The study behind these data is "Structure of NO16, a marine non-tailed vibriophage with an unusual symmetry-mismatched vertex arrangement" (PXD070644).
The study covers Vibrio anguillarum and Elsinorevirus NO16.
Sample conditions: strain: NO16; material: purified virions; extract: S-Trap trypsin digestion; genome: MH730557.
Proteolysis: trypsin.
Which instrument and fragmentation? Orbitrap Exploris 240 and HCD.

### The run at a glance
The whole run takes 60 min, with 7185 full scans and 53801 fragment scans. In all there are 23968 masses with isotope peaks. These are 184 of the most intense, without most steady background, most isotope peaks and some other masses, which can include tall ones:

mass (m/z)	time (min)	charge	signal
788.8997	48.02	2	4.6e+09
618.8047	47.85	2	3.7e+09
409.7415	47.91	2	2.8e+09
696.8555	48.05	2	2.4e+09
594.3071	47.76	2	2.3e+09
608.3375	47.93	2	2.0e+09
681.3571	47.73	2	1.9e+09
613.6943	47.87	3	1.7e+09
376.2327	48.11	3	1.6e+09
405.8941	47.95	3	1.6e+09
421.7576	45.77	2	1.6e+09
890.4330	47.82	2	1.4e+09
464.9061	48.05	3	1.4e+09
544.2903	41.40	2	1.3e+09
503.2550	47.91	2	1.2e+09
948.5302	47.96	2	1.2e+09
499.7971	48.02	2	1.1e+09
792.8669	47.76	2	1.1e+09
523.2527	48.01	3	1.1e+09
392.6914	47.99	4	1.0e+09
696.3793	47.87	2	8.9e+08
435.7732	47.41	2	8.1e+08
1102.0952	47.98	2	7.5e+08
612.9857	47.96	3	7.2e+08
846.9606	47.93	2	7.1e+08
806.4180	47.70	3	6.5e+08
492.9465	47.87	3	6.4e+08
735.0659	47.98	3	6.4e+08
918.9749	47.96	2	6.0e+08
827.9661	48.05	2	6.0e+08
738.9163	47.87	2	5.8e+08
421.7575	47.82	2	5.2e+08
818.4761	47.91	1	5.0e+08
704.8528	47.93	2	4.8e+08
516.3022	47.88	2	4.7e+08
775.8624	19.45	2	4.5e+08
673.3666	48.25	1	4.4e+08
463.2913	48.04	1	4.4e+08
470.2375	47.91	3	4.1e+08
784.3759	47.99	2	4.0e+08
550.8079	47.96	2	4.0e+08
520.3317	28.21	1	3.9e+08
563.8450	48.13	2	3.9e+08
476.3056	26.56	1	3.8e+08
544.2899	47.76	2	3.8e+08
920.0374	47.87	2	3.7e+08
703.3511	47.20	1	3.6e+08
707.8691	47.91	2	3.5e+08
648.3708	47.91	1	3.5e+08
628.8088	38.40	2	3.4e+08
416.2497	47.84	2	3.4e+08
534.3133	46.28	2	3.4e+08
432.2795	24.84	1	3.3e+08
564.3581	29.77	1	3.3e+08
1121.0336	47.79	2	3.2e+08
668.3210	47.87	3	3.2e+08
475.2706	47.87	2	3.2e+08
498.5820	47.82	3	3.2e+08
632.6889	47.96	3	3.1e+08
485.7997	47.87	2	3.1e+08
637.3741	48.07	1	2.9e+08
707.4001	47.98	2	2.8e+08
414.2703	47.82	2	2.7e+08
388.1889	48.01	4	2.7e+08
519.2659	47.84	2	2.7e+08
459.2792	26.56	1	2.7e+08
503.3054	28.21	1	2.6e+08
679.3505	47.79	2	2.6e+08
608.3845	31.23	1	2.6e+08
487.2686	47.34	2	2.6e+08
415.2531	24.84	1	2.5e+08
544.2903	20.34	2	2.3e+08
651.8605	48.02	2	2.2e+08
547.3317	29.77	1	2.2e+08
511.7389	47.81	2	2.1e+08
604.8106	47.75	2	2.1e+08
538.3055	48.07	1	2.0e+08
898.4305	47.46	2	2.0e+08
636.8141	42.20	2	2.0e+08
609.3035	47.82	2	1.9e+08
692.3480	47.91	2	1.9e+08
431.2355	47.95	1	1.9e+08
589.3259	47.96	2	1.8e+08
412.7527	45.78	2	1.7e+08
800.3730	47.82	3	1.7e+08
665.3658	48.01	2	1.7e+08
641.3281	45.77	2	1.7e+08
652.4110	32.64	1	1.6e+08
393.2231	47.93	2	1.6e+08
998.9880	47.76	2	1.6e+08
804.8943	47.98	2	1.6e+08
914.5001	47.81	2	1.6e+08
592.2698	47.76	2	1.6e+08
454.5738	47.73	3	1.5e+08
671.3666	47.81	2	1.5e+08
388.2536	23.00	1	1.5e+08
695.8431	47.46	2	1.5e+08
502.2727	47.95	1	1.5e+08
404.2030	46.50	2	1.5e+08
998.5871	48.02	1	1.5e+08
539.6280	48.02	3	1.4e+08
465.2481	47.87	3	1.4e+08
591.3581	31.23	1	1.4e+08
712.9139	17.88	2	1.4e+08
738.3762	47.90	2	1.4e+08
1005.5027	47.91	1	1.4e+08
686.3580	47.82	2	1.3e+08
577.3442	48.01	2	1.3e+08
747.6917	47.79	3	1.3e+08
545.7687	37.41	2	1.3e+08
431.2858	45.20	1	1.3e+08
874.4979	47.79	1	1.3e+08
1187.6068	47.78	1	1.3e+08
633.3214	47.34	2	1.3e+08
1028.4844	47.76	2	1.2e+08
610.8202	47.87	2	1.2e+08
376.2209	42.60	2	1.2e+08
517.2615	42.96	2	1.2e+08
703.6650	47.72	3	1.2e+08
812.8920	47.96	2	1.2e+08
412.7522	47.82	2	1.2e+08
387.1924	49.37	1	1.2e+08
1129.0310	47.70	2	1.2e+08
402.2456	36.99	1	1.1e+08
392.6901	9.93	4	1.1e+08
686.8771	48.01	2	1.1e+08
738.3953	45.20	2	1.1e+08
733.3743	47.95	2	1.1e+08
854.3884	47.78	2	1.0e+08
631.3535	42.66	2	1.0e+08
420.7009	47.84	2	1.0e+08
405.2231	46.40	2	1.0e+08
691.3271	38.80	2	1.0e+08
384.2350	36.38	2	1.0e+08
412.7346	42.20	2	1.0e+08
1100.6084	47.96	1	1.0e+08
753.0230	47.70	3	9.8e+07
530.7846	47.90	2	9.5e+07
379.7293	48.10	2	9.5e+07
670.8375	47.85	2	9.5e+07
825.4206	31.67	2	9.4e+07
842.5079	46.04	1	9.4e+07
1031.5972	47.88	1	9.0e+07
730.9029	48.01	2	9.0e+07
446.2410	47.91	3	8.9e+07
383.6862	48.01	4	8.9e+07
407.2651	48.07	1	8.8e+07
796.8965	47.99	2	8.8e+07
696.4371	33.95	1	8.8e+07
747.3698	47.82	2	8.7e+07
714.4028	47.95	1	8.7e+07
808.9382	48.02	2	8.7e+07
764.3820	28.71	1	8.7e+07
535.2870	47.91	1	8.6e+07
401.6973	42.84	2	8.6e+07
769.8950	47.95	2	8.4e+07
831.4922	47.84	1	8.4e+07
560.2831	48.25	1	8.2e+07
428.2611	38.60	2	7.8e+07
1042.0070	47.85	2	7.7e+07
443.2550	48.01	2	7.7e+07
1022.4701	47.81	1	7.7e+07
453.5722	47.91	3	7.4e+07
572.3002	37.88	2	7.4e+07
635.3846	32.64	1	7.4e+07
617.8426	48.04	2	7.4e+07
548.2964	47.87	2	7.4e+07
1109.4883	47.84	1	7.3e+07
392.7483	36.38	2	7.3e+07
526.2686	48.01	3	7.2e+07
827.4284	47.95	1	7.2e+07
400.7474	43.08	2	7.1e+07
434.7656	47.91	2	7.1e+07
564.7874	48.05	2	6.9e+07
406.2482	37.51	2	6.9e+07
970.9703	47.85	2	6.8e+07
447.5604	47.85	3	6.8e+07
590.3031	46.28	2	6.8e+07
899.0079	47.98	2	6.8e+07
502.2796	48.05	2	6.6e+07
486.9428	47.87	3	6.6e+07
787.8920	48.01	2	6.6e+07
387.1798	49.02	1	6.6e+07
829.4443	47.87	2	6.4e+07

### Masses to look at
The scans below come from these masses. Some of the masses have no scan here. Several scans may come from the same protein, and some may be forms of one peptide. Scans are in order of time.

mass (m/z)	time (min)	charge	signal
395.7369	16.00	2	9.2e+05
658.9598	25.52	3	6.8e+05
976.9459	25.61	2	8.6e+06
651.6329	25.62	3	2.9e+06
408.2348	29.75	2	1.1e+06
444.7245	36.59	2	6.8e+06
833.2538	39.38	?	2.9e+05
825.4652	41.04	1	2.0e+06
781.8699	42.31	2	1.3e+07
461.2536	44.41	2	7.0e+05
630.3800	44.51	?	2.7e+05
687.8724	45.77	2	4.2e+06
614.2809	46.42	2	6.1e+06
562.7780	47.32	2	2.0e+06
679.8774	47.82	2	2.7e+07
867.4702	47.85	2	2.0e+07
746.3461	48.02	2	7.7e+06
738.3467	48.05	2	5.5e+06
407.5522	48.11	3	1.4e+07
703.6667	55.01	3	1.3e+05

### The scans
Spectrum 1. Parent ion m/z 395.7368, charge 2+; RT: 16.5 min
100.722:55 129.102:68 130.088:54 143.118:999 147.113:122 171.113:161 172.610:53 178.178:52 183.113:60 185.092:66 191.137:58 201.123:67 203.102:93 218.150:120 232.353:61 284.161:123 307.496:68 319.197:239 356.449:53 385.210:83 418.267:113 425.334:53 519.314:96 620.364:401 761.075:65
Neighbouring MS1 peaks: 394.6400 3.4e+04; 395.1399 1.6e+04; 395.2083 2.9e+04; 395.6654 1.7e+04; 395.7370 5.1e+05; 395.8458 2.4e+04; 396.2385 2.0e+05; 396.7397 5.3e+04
Peak labels: no assignments
Top candidate: unknown

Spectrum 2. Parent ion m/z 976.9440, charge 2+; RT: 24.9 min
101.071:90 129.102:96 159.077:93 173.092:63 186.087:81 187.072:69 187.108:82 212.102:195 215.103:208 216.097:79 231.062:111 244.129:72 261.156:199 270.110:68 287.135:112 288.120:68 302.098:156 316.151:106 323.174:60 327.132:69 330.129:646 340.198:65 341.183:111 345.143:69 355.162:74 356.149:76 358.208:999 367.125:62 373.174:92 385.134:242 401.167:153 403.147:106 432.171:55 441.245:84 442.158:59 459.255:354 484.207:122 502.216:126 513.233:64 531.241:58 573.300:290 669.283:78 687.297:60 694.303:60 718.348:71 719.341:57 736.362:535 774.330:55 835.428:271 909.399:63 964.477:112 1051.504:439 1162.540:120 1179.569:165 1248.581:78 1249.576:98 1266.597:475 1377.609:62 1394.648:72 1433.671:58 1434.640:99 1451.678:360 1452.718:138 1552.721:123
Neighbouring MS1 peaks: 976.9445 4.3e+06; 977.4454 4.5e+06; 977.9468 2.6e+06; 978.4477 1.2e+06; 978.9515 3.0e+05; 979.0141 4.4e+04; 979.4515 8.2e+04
Peak labels: 261.156 [y_2 +NK], 358.208 [y_3 +P], 459.255 [y_4 +T], 573.300 [y_5 +N], 736.362 [y_6 +Y], 835.428 [y_7 +V], 964.477 [y_8 +E], 1051.504 [y_9 +S], 1179.569 [y_10 +Q], 1266.597 [y_11 +S], 1394.648 [y_12 +Q], 1451.678 [y_13 +G], 1552.721 [y_14 +T], 215.103 [b_2 +VD], 330.129 [b_3 +D], 401.167 [b_4 +A], 502.216 [b_5 +T], 687.297 [b_7 +GQ], 774.330 [b_8 +S], 129.102 [y_1-H2O], 244.129 [y_2-NH3], 340.198 [y_3-H2O], 341.183 [y_3-NH3], 441.245 [y_4-H2O], 718.348 [y_6-H2O], 719.341 [y_6-NH3], 1162.540 [y_10-NH3], 1248.581 [y_11-H2O], 1249.576 [y_11-NH3], 1377.609 [y_12-NH3], 1433.671 [y_13-H2O], 1434.640 [y_13-NH3], 484.207 [b_5-H2O], 669.283 [b_7-H2O], 187.108 [a_2], 373.174 [a_4], 159.077 [internal TG], 173.092 [internal AT], 186.087 [internal GQ], 187.072 [internal DA], 212.102 [internal PN], 216.097 [internal QS], 231.062 [internal DD], 270.110 [internal DAT-H2O], 287.135 [internal TGQ], 288.120 [internal DAT], 302.098 [internal DDA], 316.151 [internal SEV], 327.132 [internal QSE-H2O], 345.143 [internal QSE], 403.147 [internal DDAT], 432.171 [internal SQSE], 101.071 [immonium Q]
Top candidate: VDDATGQSQSEVYNTPNK
Confidence: 99%

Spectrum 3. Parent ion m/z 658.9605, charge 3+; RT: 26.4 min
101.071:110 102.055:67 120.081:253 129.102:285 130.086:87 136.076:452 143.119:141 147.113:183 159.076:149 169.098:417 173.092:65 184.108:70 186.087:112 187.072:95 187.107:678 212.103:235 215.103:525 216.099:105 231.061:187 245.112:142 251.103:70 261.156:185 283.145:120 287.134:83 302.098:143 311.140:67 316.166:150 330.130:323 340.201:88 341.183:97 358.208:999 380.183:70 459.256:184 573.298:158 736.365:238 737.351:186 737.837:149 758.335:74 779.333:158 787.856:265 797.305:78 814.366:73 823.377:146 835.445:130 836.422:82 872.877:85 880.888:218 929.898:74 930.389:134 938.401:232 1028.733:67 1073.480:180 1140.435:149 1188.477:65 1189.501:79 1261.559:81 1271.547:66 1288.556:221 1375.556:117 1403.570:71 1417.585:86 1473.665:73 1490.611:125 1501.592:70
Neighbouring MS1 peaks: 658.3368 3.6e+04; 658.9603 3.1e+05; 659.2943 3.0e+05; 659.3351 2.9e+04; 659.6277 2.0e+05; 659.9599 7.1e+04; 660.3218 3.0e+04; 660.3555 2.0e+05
Relative to scan 2, the neutral mass is about 21.99 Da heavier. Recurring here: that scan's b_2, b_3, y_2, y_3, y_4, y_5 and y_6. Moved by the same mass: scan 2's y_9 to 1073.480, y_13 to 1473.665.
Peak labels: 147.113 [y_1 +K], 261.156 [y_2 +N], 358.208 [y_3 +P], 459.256 [y_4 +T], 573.298 [y_5 +N], 736.365 [y_6 +Y], 1073.480 [y_9 +SE[Cation:Na]V], 1473.665 [y_13], 787.856 [y_14++ +T], 823.377 [y_15++ +A], 880.888 [y_16++ +D], 938.401 [y_17++ +D], 215.103 [b_2 +VD], 330.130 [b_3 +D], 1140.435 [b_11], 129.102 [y_1-H2O], 130.086 [y_1-NH3], 340.201 [y_3-H2O], 341.183 [y_3-NH3], 1271.547 [y_11-NH3], 779.333 [y_14-NH3++], 814.366 [y_15-H2O++], 929.898 [y_17-NH3++], 187.107 [a_2], 159.076 [internal TG], 173.092 [internal AT], 184.108 [internal PN-CO], 186.087 [internal GQ], 187.072 [internal DA], 212.103 [internal PN], 216.099 [internal QS], 231.061 [internal DD], 287.134 [internal TGQ], 302.098 [internal DDA], 101.071 [immonium Q], 136.076 [immonium Y]
Top candidate: VDDATGQSQSEVYNTPNK, carrying a sodium ion in place of a proton (+21.982 Da) at an undetermined site
Confidence: 90%

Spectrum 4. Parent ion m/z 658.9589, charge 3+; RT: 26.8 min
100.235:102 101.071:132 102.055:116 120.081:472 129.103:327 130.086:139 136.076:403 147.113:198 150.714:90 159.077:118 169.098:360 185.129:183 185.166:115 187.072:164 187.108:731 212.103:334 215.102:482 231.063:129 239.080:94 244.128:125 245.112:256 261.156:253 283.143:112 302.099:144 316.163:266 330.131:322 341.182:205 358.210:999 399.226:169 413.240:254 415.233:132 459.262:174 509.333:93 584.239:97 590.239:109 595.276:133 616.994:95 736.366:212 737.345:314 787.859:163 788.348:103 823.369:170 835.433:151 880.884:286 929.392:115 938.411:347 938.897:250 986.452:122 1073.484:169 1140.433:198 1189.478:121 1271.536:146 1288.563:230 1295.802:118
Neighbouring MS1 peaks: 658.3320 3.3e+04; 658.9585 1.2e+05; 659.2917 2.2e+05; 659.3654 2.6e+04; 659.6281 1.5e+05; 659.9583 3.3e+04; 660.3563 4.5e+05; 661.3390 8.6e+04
The same precursor as scan 3 and at about the same time. The peaks in common include that scan's y_3, y_4, y_6, y_9, y_14++, y_15++, y_16++ and y_17++.
Peak labels: 147.113 [y_1 +K], 261.156 [y_2 +N], 358.210 [y_3 +P], 459.262 [y_4 +T], 736.366 [y_6 +YN], 835.433 [y_7 +V], 986.452 [y_8 +E[Cation:Na]], 1073.484 [y_9 +S], 1288.563 [y_11 +SQ], 737.345 [y_13++ +GQ], 787.859 [y_14++ +T], 823.369 [y_15++ +A], 880.884 [y_16++ +D], 938.411 [y_17++ +D], 215.102 [b_2 +VD], 330.131 [b_3 +D], 1140.433 [b_11], 129.103 [y_1-H2O], 130.086 [y_1-NH3], 244.128 [y_2-NH3], 341.182 [y_3-NH3], 1271.536 [y_11-NH3], 929.392 [y_17-H2O++], 187.108 [a_2], 159.077 [internal TG], 187.072 [internal DA], 212.103 [internal PN], 231.063 [internal DD], 302.099 [internal DDA], 101.071 [immonium Q], 136.076 [immonium Y]
Top candidate: VDDATGQSQSEVYNTPNK with a sodium ion in place of a proton (+21.982 Da) (unlocalised)
Confidence: 90%

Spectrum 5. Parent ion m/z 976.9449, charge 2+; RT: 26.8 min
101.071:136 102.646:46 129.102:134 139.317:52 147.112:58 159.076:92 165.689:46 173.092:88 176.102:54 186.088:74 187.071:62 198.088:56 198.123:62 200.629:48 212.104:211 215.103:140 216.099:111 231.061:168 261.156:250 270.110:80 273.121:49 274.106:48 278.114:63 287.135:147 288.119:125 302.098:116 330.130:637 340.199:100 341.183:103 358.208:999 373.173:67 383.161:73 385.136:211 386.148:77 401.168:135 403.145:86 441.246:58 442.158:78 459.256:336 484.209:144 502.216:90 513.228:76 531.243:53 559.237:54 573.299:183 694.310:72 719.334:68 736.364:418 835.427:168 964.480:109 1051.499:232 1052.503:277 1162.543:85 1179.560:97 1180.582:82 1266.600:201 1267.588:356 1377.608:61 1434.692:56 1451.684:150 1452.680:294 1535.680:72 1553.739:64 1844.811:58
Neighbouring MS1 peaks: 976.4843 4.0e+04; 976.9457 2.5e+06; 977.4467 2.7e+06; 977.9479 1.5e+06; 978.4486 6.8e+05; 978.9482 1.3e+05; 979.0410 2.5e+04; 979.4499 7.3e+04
Same precursor as scan 2, but 2 min later. The peaks in common include scan 2's y_5, y_6, y_7, y_8, y_9, y_10, y_11 and y_13.
Peak labels: 147.112 [y_1 +K], 261.156 [y_2 +N], 358.208 [y_3 +P], 459.256 [y_4 +T], 573.299 [y_5 +N], 736.364 [y_6 +Y], 835.427 [y_7 +V], 964.480 [y_8 +E], 1051.499 [y_9 +S], 1179.560 [y_10 +Q], 1266.600 [y_11 +S], 1451.684 [y_13 +GQ], 215.103 [b_2 +VD], 330.130 [b_3 +D], 401.168 [b_4 +A], 502.216 [b_5 +T], 559.237 [b_6 +G], 129.102 [y_1-H2O], 340.199 [y_3-H2O], 341.183 [y_3-NH3], 441.246 [y_4-H2O], 719.334 [y_6-NH3], 1162.543 [y_10-NH3], 1535.680 [y_14-NH3], 383.161 [b_4-H2O], 484.209 [b_5-H2O], 373.173 [a_4], 531.243 [a_6], 159.076 [internal TG], 173.092 [internal AT], 186.088 [internal GQ], 187.071 [internal DA], 198.088 [internal QS-H2O], 212.104 [internal PN], 216.099 [internal QS], 231.061 [internal DD], 270.110 [internal DAT-H2O], 273.121 [internal GQS], 278.114 [internal YN], 287.135 [internal TGQ], 288.119 [internal DAT], 302.098 [internal DDA], 403.145 [internal DDAT], 101.071 [immonium Q], 1052.503 [y_9 isotope]
Top candidate: VDDATGQSQSEVYNTPNK
Confidence: 99%

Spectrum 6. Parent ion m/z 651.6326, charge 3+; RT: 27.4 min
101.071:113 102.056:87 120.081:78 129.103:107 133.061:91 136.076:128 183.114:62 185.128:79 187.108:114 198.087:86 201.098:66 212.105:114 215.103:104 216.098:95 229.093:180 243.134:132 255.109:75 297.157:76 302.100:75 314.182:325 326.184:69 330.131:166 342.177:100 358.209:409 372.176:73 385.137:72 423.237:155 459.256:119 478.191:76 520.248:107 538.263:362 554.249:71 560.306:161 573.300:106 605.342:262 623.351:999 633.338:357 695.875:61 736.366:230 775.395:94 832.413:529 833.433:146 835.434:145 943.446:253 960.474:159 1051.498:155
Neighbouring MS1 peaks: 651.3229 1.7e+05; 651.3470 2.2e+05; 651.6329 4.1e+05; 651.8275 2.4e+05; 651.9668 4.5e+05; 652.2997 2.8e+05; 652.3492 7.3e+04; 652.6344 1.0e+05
The same neutral mass as scan 5, in a different charge state. The peaks in common include scan 5's b_2, b_3, y_3, y_4, y_5, y_6, y_7 and y_9.
Peak labels: 358.209 [y_3 +PNK], 459.256 [y_4 +T], 573.300 [y_5 +N], 736.366 [y_6 +Y], 835.434 [y_7 +V], 1051.498 [y_9 +SE], 215.103 [b_2 +VD], 330.131 [b_3 +D], 129.103 [y_1-H2O], 187.108 [a_2], 302.100 [internal DDA], 101.071 [immonium Q], 102.056 [immonium E], 136.076 [immonium Y]
Top candidate: VDDATGQSQSEVYNTPNK
Confidence: 90%

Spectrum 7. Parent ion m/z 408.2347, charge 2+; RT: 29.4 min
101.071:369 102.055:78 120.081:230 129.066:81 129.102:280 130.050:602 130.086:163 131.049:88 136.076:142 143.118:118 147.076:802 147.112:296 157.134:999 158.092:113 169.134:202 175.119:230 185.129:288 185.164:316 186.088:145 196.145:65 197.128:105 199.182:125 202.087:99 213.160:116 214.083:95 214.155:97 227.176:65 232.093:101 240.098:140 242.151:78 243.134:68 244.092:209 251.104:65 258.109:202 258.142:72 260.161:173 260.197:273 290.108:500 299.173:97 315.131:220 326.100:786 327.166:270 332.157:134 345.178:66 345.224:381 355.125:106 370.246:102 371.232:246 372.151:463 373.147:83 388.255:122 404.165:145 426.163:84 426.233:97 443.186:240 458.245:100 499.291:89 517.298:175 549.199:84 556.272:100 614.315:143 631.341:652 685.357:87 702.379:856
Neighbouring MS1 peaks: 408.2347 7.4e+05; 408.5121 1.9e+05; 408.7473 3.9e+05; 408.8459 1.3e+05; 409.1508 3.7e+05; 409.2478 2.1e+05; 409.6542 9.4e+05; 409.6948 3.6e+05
Peak labels: 147.112 [y_1 +K], 260.197 [y_2 +I], 388.255 [y_3 +Q], 517.298 [y_4 +E], 631.341 [y_5 +N], 702.379 [y_6 +A], 185.129 [b_2 +LA], 299.173 [b_3 +N], 556.272 [b_5 +EQ], 129.102 [y_1-H2O], 130.086 [y_1-NH3], 370.246 [y_3-H2O], 371.232 [y_3-NH3], 499.291 [y_4-H2O], 614.315 [y_5-NH3], 685.357 [y_6-NH3], 157.134 [a_2], 315.131 [internal ANE], 372.151 [internal NEQ], 443.186 [internal ANEQ], 101.071 [immonium Q], 102.055 [immonium E]
Top candidate: LANEQIK
Confidence: 99%

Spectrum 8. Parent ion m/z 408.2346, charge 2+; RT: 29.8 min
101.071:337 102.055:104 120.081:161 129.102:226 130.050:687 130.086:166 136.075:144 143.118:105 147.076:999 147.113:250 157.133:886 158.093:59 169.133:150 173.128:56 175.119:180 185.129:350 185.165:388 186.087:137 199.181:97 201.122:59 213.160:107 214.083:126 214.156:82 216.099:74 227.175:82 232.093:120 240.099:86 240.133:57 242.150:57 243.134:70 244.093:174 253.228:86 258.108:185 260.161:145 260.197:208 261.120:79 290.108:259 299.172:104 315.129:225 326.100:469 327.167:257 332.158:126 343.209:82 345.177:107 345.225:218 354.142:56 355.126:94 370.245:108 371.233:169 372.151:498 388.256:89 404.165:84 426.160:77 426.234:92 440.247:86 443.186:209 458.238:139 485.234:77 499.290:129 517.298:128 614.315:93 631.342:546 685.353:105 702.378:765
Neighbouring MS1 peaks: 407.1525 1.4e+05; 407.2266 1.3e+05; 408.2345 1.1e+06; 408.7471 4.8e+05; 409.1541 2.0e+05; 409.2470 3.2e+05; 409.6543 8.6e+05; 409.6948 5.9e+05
The same precursor as scan 7 and at about the same time. Shared peaks include scan 7's b_2, b_3, y_1, y_2, y_3, y_4, y_5 and y_6.
Peak labels: 147.113 [y_1 +K], 260.197 [y_2 +I], 388.256 [y_3 +Q], 517.298 [y_4 +E], 631.342 [y_5 +N], 702.378 [y_6 +A], 185.129 [b_2 +LA], 299.172 [b_3 +N], 129.102 [y_1-H2O], 130.086 [y_1-NH3], 370.245 [y_3-H2O], 371.233 [y_3-NH3], 499.290 [y_4-H2O], 614.315 [y_5-NH3], 685.353 [y_6-NH3], 157.133 [a_2], 315.129 [internal ANE], 354.142 [internal NEQ-H2O], 372.151 [internal NEQ], 443.186 [internal ANEQ], 485.234 [internal NEQI], 101.071 [immonium Q], 102.055 [immonium E]
Top candidate: LANEQIK
Confidence: 99%

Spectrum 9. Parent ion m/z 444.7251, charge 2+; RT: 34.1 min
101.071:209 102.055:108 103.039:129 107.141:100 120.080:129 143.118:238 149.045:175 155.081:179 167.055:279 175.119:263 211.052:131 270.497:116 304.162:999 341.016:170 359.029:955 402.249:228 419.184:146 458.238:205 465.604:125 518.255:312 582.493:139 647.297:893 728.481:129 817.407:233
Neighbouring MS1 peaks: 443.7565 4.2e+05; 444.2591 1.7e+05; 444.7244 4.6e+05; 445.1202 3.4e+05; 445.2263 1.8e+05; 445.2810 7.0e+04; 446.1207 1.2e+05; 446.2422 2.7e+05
Peak labels: 175.119 [y_1 +R], 304.162 [y_2 +E], 419.184 [y_3 +D], 518.255 [y_4 +V], 647.297 [y_5 +E], 817.407 [y_7 +GI], 101.071 [a_2], 102.055 [immonium E]
Top candidate: AGIEVDER
Confidence: 99%

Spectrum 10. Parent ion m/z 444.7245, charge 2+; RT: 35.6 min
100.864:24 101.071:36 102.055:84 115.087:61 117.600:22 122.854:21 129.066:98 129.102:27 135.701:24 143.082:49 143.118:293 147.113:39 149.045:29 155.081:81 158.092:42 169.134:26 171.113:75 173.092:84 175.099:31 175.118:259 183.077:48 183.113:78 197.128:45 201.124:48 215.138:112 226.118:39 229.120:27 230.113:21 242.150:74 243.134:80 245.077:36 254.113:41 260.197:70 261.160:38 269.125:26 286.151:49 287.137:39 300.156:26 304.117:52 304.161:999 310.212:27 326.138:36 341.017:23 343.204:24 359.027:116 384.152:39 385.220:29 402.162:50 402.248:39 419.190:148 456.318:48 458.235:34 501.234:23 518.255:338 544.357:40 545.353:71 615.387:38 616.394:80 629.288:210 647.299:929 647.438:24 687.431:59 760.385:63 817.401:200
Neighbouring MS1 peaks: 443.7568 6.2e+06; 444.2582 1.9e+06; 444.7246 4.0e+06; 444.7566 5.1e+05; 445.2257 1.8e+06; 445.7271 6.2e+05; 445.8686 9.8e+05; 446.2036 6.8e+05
Same precursor as scan 9. Recurring here: that scan's y_1, y_2, y_3, y_4, y_5 and y_7.
Peak labels: 175.118 [y_1 +R], 304.161 [y_2 +E], 419.190 [y_3 +D], 518.255 [y_4 +V], 647.299 [y_5 +E], 760.385 [y_6 +I], 817.401 [y_7 +G], 129.066 [b_2 +AG], 242.150 [b_3 +I], 158.092 [y_1-NH3], 286.151 [y_2-H2O], 287.137 [y_2-NH3], 402.162 [y_3-NH3], 501.234 [y_4-NH3], 629.288 [y_5-H2O], 101.071 [a_2], 143.118 [internal GI-CO], 171.113 [internal GI], 215.138 [internal IE-CO], 243.134 [internal IE], 245.077 [internal DE], 300.156 [internal GIE], 102.055 [immonium E]
Top candidate: AGIEVDER
Confidence: 99%

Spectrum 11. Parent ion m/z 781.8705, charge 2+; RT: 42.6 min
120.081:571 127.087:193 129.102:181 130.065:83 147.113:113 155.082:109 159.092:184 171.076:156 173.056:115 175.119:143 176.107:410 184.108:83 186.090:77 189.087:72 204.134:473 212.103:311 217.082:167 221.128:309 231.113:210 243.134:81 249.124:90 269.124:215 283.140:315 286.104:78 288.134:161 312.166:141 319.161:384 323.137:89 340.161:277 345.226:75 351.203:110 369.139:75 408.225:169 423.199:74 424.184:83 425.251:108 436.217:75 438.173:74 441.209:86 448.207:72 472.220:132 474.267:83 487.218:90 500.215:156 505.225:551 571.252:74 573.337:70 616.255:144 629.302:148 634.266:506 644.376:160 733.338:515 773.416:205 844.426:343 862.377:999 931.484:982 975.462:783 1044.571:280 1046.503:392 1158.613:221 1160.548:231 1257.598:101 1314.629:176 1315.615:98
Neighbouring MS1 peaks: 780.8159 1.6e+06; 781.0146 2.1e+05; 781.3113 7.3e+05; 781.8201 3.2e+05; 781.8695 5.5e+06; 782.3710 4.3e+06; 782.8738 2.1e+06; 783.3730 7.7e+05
Peak labels: 147.113 [y_1 +K], 204.134 [y_2 +G], 319.161 [y_3 +D], 448.207 [y_4 +E], 505.225 [y_5 +G], 634.266 [y_6 +E], 733.338 [y_7 +V], 862.377 [y_8 +E], 975.462 [y_9 +I], 1046.503 [y_10 +A], 1160.548 [y_11 +N], 1257.598 [y_12 +P], 629.302 [y_12++], 1314.629 [y_13 +G], 249.124 [b_2 +FT], 129.102 [y_1-H2O], 487.218 [y_5-H2O], 616.255 [y_6-H2O], 231.113 [b_2-H2O], 288.134 [b_3-H2O], 500.215 [b_5-NH3], 571.252 [b_6-NH3], 221.128 [a_2], 127.087 [internal GP-CO], 155.082 [internal GP], 173.056 [internal DG], 184.108 [internal PN-CO], 212.103 [internal PN], 243.134 [internal IE], 269.124 [internal GPN], 283.140 [internal PNA], 340.161 [internal GPNA], 120.081 [immonium F]
Top candidate: FTGPNAIEVEGEDGK
Confidence: 99%
Probable co-eluting peptide: TDSTNLSAEAVEAVR (2+), giving 175.119 [y_1], 217.082 [b_2], 345.226 [y_3], 474.267 [y_4], 573.337 [y_5], 644.376 [y_6], 773.416 [y_7], 931.484 [y_9], 1044.571 [y_10], 1158.613 [y_11]

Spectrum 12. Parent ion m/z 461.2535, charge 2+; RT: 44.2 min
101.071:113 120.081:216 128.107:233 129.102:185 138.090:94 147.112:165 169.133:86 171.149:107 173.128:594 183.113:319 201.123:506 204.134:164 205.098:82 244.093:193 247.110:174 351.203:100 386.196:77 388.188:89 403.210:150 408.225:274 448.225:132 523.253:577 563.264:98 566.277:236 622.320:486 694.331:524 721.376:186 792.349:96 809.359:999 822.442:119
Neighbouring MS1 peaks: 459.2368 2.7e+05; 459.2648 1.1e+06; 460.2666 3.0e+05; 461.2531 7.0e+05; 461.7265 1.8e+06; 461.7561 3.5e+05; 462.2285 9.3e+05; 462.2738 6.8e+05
Peak labels: 147.112 [y_1 +K], 204.134 [y_2 +G], 351.203 [y_3 +F], 408.225 [y_4 +G], 523.253 [y_5 +N[Deamidated]], 622.320 [y_6 +V], 721.376 [y_7 +V], 822.442 [y_8 +T], 201.123 [b_2 +VT], 129.102 [y_1-H2O], 403.210 [y_8-NH3++], 183.113 [b_2-H2O], 173.128 [a_2], 205.098 [internal GF], 120.081 [immonium F]
Top candidate: VTVVN[Deamidated]GFGK
Confidence: 99%

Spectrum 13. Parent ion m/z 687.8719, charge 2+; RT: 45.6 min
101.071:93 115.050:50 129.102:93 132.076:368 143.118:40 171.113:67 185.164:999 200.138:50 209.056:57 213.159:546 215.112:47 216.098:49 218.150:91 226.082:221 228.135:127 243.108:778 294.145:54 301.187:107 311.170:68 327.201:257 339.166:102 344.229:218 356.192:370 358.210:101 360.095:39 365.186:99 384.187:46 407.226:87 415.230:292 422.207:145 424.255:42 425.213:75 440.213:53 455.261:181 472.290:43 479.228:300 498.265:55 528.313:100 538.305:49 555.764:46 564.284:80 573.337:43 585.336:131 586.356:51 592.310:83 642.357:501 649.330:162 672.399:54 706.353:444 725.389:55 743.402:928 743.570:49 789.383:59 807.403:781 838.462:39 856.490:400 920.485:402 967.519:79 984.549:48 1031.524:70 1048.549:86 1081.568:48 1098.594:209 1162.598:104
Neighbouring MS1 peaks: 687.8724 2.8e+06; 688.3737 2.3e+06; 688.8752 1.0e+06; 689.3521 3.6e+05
Peak labels: 218.150 [y_2 +AK], 365.186 [y_3 +M[Oxidation]], 422.207 [y_4 +G], 479.228 [y_5 +G], 592.310 [y_6 +L], 649.330 [y_7 +G], 706.353 [y_8 +G], 807.403 [y_9 +T], 920.485 [y_10 +L], 1048.549 [y_11 +Q], 1162.598 [y_12 +N], 213.159 [b_2 +VI], 327.201 [b_3 +N], 455.261 [b_4 +Q], 129.102 [y_1-H2O], 200.138 [y_2-H2O], 301.187 [y_3-CH4SO], 358.210 [y_4-CH4SO], 415.230 [y_5-CH4SO], 528.313 [y_6-CH4SO], 585.336 [y_7-CH4SO], 642.357 [y_8-CH4SO], 743.402 [y_9-CH4SO], 789.383 [y_9-H2O], 856.490 [y_10-CH4SO], 984.549 [y_11-CH4SO], 1031.524 [y_11-NH3], 1098.594 [y_12-CH4SO], 185.164 [a_2], 115.050 [internal GG], 143.118 [internal GL-CO], 171.113 [internal GL], 215.112 [internal NQ-CO], 216.098 [internal TGG], 228.135 [internal IN], 243.108 [internal NQ], 356.192 [internal INQ], 101.071 [immonium Q]
Top candidate: VINQLTGGLGGM[Oxidation]AK
Confidence: 99%

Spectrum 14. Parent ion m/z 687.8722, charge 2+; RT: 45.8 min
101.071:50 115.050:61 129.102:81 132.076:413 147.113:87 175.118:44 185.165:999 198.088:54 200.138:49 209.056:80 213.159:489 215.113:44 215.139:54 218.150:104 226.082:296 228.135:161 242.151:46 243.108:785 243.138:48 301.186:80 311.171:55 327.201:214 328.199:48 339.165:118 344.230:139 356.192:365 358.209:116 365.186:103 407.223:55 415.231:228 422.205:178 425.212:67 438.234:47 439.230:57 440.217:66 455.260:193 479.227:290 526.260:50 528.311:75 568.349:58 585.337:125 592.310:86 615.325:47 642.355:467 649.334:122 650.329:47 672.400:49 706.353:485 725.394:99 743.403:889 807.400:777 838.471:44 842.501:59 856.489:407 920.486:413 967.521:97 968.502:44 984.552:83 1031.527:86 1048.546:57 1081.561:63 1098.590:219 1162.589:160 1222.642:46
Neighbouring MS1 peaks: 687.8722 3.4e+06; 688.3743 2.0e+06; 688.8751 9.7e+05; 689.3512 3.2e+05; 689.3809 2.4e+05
Same precursor as scan 13 and at about the same time. Shared peaks include scan 13's y_5, y_6, y_7, y_8, y_9, y_10, y_11 and y_12.
Peak labels: 147.113 [y_1 +K], 218.150 [y_2 +A], 365.186 [y_3 +M[Oxidation]], 422.205 [y_4 +G], 479.227 [y_5 +G], 592.310 [y_6 +L], 649.334 [y_7 +G], 706.353 [y_8 +G], 807.400 [y_9 +T], 920.486 [y_10 +L], 1048.546 [y_11 +Q], 1162.589 [y_12 +N], 213.159 [b_2 +VI], 327.201 [b_3 +N], 455.260 [b_4 +Q], 568.349 [b_5 +L], 129.102 [y_1-H2O], 200.138 [y_2-H2O], 301.186 [y_3-CH4SO], 358.209 [y_4-CH4SO], 415.231 [y_5-CH4SO], 528.311 [y_6-CH4SO], 585.337 [y_7-CH4SO], 642.355 [y_8-CH4SO], 743.403 [y_9-CH4SO], 856.489 [y_10-CH4SO], 984.552 [y_11-CH4SO], 1031.527 [y_11-NH3], 1098.590 [y_12-CH4SO], 438.234 [b_4-NH3], 185.165 [a_2], 115.050 [internal GG], 215.113 [internal NQ-CO], 215.139 [internal LT], 228.135 [internal IN], 242.151 [internal QL], 243.108 [internal NQ], 356.192 [internal INQ], 101.071 [immonium Q]
Top candidate: VINQLTGGLGGM[Oxidation]AK
Confidence: 99%

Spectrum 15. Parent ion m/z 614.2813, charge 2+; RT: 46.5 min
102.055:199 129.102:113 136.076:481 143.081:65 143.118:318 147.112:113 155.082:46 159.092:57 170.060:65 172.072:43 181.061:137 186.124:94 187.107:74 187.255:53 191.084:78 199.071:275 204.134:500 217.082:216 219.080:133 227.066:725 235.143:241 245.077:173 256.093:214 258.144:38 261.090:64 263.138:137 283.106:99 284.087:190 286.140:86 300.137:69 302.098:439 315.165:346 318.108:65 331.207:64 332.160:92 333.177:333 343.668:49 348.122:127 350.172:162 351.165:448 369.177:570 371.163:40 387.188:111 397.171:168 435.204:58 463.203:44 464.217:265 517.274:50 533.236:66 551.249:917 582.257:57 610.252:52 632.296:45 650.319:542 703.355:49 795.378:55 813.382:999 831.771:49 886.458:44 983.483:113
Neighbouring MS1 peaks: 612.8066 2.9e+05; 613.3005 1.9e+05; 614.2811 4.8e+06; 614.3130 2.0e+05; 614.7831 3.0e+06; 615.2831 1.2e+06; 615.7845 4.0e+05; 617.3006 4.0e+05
Peak labels: 147.112 [y_1 +K], 204.134 [y_2 +G], 333.177 [y_3 +E], 464.217 [y_4 +M], 551.249 [y_5 +S], 650.319 [y_6 +V], 813.382 [y_7 +Y], 983.483 [y_9 +GI], 245.077 [b_2 +ED], 302.098 [b_3 +G], 129.102 [y_1-H2O], 186.124 [y_2-H2O], 187.107 [y_2-NH3], 315.165 [y_3-H2O], 533.236 [y_5-H2O], 795.378 [y_7-H2O], 227.066 [b_2-H2O], 284.087 [b_3-H2O], 397.171 [b_4-H2O], 102.055 [a_1], 217.082 [a_2], 191.084 [internal SM-CO], 219.080 [internal SM], 235.143 [internal YV-CO], 261.090 [internal ME], 263.138 [internal YV], 286.140 [internal DGI], 332.160 [internal YVS-H2O], 348.122 [internal SME], 350.172 [internal YVS], 136.076 [immonium Y]
Top candidate: EDGIYVSMEGK
Confidence: 99%

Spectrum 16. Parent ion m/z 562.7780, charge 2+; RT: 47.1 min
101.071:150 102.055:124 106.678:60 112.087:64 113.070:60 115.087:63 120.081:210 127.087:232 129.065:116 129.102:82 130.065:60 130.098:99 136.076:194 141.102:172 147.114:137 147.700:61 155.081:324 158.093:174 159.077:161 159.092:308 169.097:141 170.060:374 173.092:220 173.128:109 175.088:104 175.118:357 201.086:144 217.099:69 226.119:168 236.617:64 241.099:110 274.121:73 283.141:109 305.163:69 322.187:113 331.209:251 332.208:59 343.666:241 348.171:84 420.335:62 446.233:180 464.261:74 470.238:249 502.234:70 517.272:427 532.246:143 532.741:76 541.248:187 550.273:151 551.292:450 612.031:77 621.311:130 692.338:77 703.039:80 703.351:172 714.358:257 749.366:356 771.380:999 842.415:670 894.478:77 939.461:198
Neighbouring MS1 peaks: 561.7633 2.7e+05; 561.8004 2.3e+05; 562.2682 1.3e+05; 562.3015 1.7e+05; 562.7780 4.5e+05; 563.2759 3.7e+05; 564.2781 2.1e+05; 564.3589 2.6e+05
Peak labels: 175.118 [y_1 +R], 322.187 [y_2 +F], 464.261 [y_4 +AA], 551.292 [y_5 +S], 714.358 [y_6 +Y], 771.380 [y_7 +G], 842.415 [y_8 +A], 939.461 [y_9 +P], 470.238 [y_9++], 129.065 [b_2 +GA], 283.141 [b_4 +GP], 305.163 [y_2-NH3], 101.071 [a_2], 158.093 [a_3], 127.087 [internal GP-CO], 141.102 [internal PA-CO], 155.081 [internal GP], 159.077 [internal SA], 169.097 [internal PA], 226.119 [internal AGP], 112.087 [immonium R-NH3], 120.081 [immonium F], 136.076 [immonium Y]
Top candidate: GAGPAGYSAAFR
Confidence: 99%

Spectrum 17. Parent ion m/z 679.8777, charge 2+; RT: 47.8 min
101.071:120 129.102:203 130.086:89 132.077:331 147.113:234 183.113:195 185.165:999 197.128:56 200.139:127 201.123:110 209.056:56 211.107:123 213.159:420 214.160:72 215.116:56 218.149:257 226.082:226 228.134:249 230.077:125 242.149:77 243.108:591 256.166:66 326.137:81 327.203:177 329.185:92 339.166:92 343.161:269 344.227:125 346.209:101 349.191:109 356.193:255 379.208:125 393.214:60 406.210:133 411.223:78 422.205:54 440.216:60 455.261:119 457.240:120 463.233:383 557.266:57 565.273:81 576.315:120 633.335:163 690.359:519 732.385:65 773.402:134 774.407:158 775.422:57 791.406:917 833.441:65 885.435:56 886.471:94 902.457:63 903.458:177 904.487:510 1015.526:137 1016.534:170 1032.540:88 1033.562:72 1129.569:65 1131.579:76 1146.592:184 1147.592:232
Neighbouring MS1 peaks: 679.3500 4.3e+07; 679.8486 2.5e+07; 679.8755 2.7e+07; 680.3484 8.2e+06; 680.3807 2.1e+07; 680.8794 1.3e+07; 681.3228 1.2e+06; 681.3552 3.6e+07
Against scan 13, the neutral mass is about 15.99 Da lighter. Recurring here: that scan's b_2, b_3, b_4 and y_2. Moved by the same mass: that scan's y_3 to 349.191, y_4 to 406.210, y_5 to 463.233, y_6 to 576.315, y_7 to 633.335.
Peak labels: 147.113 [y_1 +K], 218.149 [y_2 +A], 349.191 [y_3 +M], 406.210 [y_4 +G], 463.233 [y_5 +G], 576.315 [y_6 +L], 633.335 [y_7 +G], 690.359 [y_8 +G], 791.406 [y_9 +T], 904.487 [y_10 +L], 1032.540 [y_11 +Q], 1146.592 [y_12 +N], 213.159 [b_2 +VI], 327.203 [b_3 +N], 455.261 [b_4 +Q], 129.102 [y_1-H2O], 130.086 [y_1-NH3], 200.139 [y_2-H2O], 201.123 [y_2-NH3], 773.402 [y_9-H2O], 886.471 [y_10-H2O], 1015.526 [y_11-NH3], 1129.569 [y_12-NH3], 185.165 [a_2], 228.134 [internal IN], 242.149 [internal QL], 243.108 [internal NQ], 356.193 [internal INQ], 457.240 [internal NQLT], 101.071 [immonium Q], 1016.534 [y_11-NH3 isotope], 1147.592 [y_12 isotope]
Top candidate: VINQLTGGLGGMAK
Confidence: 99%

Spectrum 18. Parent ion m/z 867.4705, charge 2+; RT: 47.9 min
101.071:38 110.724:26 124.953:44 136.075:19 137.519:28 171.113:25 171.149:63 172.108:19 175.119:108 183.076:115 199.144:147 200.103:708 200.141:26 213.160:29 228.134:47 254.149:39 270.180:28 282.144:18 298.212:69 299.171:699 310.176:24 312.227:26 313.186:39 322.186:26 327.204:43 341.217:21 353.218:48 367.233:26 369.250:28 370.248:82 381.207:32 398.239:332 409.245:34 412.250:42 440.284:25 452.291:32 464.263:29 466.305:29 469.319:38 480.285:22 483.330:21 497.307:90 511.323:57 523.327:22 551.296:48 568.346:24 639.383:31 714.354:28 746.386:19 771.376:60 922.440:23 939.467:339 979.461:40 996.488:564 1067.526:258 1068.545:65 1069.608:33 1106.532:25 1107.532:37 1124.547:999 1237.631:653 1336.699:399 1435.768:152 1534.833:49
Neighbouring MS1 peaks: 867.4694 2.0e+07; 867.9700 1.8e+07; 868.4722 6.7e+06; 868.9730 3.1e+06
Relative to scan 16, this peptide measures about 609.38 Da heavier. Shared peaks include that scan's y_1, y_2, y_4, y_5, y_6, y_7 and y_9.
Peak labels: 175.119 [y_1 +R], 322.186 [y_2 +F], 464.263 [y_4 +AA], 551.296 [y_5 +S], 714.354 [y_6 +Y], 771.376 [y_7 +G], 939.467 [y_9 +PA], 996.488 [y_10 +G], 1067.526 [y_11 +A], 1124.547 [y_12 +G], 1237.631 [y_13 +L], 1336.699 [y_14 +V], 1435.768 [y_15 +V], 1534.833 [y_16 +V], 200.103 [b_2 +AQ], 299.171 [b_3 +V], 398.239 [b_4 +V], 497.307 [b_5 +V], 922.440 [y_9-NH3], 979.461 [y_10-NH3], 1106.532 [y_12-H2O], 183.076 [b_2-NH3], 282.144 [b_3-NH3], 480.285 [b_5-NH3], 172.108 [a_2], 171.113 [internal LG], 171.149 [internal VV-CO], 199.144 [internal VV], 200.141 [internal QV-CO], 213.160 [internal VL], 228.134 [internal QV], 270.180 [internal VLG], 298.212 [internal VVV], 312.227 [internal VVL], 327.204 [internal QVV], 341.217 [internal VLGA], 369.250 [internal VVLG], 101.071 [immonium Q], 136.075 [immonium Y]
Top candidate: AQVVVLGAGPAGYSAAFR
Confidence: 99%

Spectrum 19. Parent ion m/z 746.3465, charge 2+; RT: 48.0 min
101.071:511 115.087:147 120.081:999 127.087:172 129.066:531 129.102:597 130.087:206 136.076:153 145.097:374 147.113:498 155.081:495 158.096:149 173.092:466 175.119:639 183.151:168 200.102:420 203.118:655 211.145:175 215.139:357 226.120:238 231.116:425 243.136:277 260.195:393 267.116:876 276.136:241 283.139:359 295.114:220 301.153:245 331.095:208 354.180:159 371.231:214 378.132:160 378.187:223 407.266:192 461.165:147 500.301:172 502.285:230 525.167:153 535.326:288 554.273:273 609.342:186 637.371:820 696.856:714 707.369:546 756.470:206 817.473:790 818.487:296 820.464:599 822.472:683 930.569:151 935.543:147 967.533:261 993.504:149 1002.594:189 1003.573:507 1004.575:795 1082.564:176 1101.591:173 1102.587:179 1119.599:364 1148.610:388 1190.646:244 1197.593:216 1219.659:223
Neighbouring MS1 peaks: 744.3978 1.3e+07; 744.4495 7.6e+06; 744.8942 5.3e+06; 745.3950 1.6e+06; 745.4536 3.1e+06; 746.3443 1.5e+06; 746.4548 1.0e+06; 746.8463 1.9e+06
Peak labels: 147.113 [y_1 +K], 260.195 [y_2 +L], 535.326 [y_4 +FQ], 707.369 [y_6 +GD], 820.464 [y_7 +L], 967.533 [y_8 +F], 1082.564 [y_9 +D], 1197.593 [y_10 +D], 295.114 [b_2 +M[Oxidation]F], 525.167 [b_4 +DD], 129.102 [y_1-H2O], 130.087 [y_1-NH3], 371.231 [y_3-NH3], 231.116 [b_2-CH4SO], 267.116 [a_2], 378.132 [internal FDD], 101.071 [immonium Q], 120.081 [immonium F]
Top candidate: M[Oxidation]FDDFLGDFQLK
Confidence: 99%

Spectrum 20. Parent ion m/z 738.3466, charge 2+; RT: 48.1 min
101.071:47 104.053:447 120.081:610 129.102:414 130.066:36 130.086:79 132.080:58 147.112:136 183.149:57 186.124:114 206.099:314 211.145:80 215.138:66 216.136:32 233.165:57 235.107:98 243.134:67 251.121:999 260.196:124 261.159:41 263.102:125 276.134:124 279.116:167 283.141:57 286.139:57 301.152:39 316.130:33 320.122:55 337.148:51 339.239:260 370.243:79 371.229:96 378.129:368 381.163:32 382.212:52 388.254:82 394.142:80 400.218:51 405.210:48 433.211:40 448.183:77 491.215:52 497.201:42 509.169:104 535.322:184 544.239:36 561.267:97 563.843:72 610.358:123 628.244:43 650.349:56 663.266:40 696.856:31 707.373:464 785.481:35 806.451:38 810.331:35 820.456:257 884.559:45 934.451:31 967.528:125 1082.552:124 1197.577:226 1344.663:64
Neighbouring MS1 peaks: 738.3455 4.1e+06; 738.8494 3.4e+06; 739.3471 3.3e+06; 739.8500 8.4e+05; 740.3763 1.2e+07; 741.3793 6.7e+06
Against scan 19, this peptide measures about 16.00 Da lighter. Shared peaks include scan 19's y_1, y_2, y_4, y_6, y_7, y_8, y_9 and y_10. Moved by the same mass: that scan's b_2 to 279.116, b_4 to 509.169.
Peak labels: 147.112 [y_1 +K], 260.196 [y_2 +L], 388.254 [y_3 +Q], 535.322 [y_4 +F], 650.349 [y_5 +D], 707.373 [y_6 +G], 820.456 [y_7 +L], 967.528 [y_8 +F], 1082.552 [y_9 +D], 1197.577 [y_10 +D], 279.116 [b_2 +MF], 394.142 [b_3 +D], 509.169 [b_4 +D], 129.102 [y_1-H2O], 130.086 [y_1-NH3], 370.243 [y_3-H2O], 371.229 [y_3-NH3], 251.121 [a_2], 233.165 [internal FL-CO], 235.107 [internal FD-CO], 261.159 [internal FL], 263.102 [internal FD], 276.134 [internal FQ], 286.139 [internal LGD], 320.122 [internal GDF], 378.129 [internal FDD], 448.183 [internal GDFQ], 491.215 [internal DDFL], 101.071 [immonium Q], 104.053 [immonium M], 120.081 [immonium F]
Top candidate: MFDDFLGDFQLK
Confidence: 99%

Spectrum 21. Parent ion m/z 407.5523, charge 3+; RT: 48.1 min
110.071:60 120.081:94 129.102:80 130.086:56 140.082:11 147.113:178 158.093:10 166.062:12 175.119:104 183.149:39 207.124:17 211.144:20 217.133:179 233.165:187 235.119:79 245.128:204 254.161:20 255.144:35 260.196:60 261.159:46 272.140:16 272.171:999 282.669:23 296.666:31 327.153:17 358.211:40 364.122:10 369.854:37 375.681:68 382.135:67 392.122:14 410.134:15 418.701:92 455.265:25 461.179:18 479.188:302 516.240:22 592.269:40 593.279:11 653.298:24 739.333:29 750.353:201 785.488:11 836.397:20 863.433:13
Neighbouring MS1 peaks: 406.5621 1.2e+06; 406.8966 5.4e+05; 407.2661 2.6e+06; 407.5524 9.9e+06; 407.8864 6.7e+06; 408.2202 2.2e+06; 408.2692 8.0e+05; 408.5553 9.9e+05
Peak labels: 175.119 [y_1 +R], 272.171 [y_2 +P], 516.240 [y_4 +ED], 653.298 [y_5 +H], 327.153 [y_5++], 750.353 [y_6 +P], 375.681 [y_6++], 863.433 [y_7 +I], 369.854 [y_9+++ +PF], 211.144 [b_2 +LP], 358.211 [b_3 +F], 158.093 [y_1-NH3], 254.161 [y_2-H2O], 255.144 [y_2-NH3], 183.149 [a_2], 207.124 [internal PH-CO], 217.133 [internal PF-CO], 233.165 [internal FI-CO], 235.119 [internal PH], 245.128 [internal PF], 261.159 [internal FI], 364.122 [internal HED-H2O], 382.135 [internal HED], 455.265 [internal PFIP], 479.188 [internal PHED], 110.071 [immonium H], 120.081 [immonium F]
Top candidate: LPFIPHEDPR
Confidence: 99%

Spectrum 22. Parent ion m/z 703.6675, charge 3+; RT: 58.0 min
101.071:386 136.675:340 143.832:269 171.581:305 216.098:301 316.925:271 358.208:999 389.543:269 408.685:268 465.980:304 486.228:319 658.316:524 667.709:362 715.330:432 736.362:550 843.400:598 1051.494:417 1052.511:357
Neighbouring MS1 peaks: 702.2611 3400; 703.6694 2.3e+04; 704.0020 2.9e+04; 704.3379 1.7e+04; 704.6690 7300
Relative to scan 6, the neutral mass is about 156.10 Da heavier. Shared peaks include scan 6's y_3, y_6 and y_9. Moved by the same mass: scan 6's b_3 to 486.228 (b_4 here).
Peak labels: 358.208 [y_3 +PNK], 736.362 [y_6 +YNT], 1051.494 [y_9 +SEV], 486.228 [b_4], 658.316 [b_6 +AT], 715.330 [b_7 +G], 843.400 [b_8 +Q], 216.098 [internal QS], 101.071 [immonium Q]
Top candidate: RVDDATGQSQSEVYNTPNK
Confidence: 90%

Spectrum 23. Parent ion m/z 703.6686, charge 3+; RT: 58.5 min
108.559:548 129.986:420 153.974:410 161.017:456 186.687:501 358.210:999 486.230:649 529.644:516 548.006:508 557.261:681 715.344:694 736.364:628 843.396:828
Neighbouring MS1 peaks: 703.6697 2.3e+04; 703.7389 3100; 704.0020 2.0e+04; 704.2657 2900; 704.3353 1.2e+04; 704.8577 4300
The same precursor as scan 22. Recurring here: scan 22's b_4, b_7, b_8, y_3 and y_6.
Peak labels: 358.210 [y_3 +PNK], 736.364 [y_6 +YNT], 486.230 [b_4], 557.261 [b_5 +A], 715.344 [b_7 +TG], 843.396 [b_8 +Q]
Top candidate: RVDDATGQSQSEVYNTPNK
Confidence: 90%

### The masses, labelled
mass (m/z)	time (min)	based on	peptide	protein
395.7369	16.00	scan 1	not assigned	-
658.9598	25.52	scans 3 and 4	VDDATGQSQSEVYNTPNK + a sodium ion in place of a proton (+21.982 Da) (site open)	LPXTG cell wall anchor domain-containing protein (A0AAW4AJ91)
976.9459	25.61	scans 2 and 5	VDDATGQSQSEVYNTPNK	LPXTG cell wall anchor domain-containing protein (A0AAW4AJ91)
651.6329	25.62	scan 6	VDDATGQSQSEVYNTPNK	LPXTG cell wall anchor domain-containing protein (A0AAW4AJ91)
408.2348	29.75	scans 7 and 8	LANEQIK	LPXTG cell wall anchor domain-containing protein (A0AAW4AJ91)
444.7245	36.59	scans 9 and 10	AGIEVDER	lpdA
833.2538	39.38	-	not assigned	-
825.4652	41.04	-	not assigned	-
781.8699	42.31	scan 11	FTGPNAIEVEGEDGK	lpdA
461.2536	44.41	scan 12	VTVVN[Deamidated]GFGK	lpdA
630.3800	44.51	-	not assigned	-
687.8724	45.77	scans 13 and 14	VINQLTGGLGGM[Oxidation]AK	lpdA
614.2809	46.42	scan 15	EDGIYVSMEGK	lpdA
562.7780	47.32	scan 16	GAGPAGYSAAFR	lpdA
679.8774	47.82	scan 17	VINQLTGGLGGMAK	lpdA
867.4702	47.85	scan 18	AQVVVLGAGPAGYSAAFR	lpdA
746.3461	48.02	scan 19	M[Oxidation]FDDFLGDFQLK	LPXTG cell wall anchor domain-containing protein (A0AAW4AJ91)
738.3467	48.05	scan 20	MFDDFLGDFQLK	LPXTG cell wall anchor domain-containing protein (A0AAW4AJ91)
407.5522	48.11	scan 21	LPFIPHEDPR	lpdA
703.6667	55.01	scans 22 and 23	RVDDATGQSQSEVYNTPNK	LPXTG cell wall anchor domain-containing protein (A0AAW4AJ91)

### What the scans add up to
- Scans 2, 3, 4, 5, 6, 7, 8, 19, 20, 22 and 23: 4 peptides of LPXTG cell wall anchor domain-containing protein (EAY07_15850, A0AAW4AJ91). These scans cover residues 1-12 and 19-44 of its 82 residues.
- Scans 9, 10, 11, 12, 13, 14, 15, 16, 17, 18 and 21: 8 peptides of Dihydrolipoyl dehydrogenase (lpdA, A0A191W1L6). These scans cover residues 7-24, 93-106, 110-133, 152-161, 245-255 and 285-292 of its 475 residues.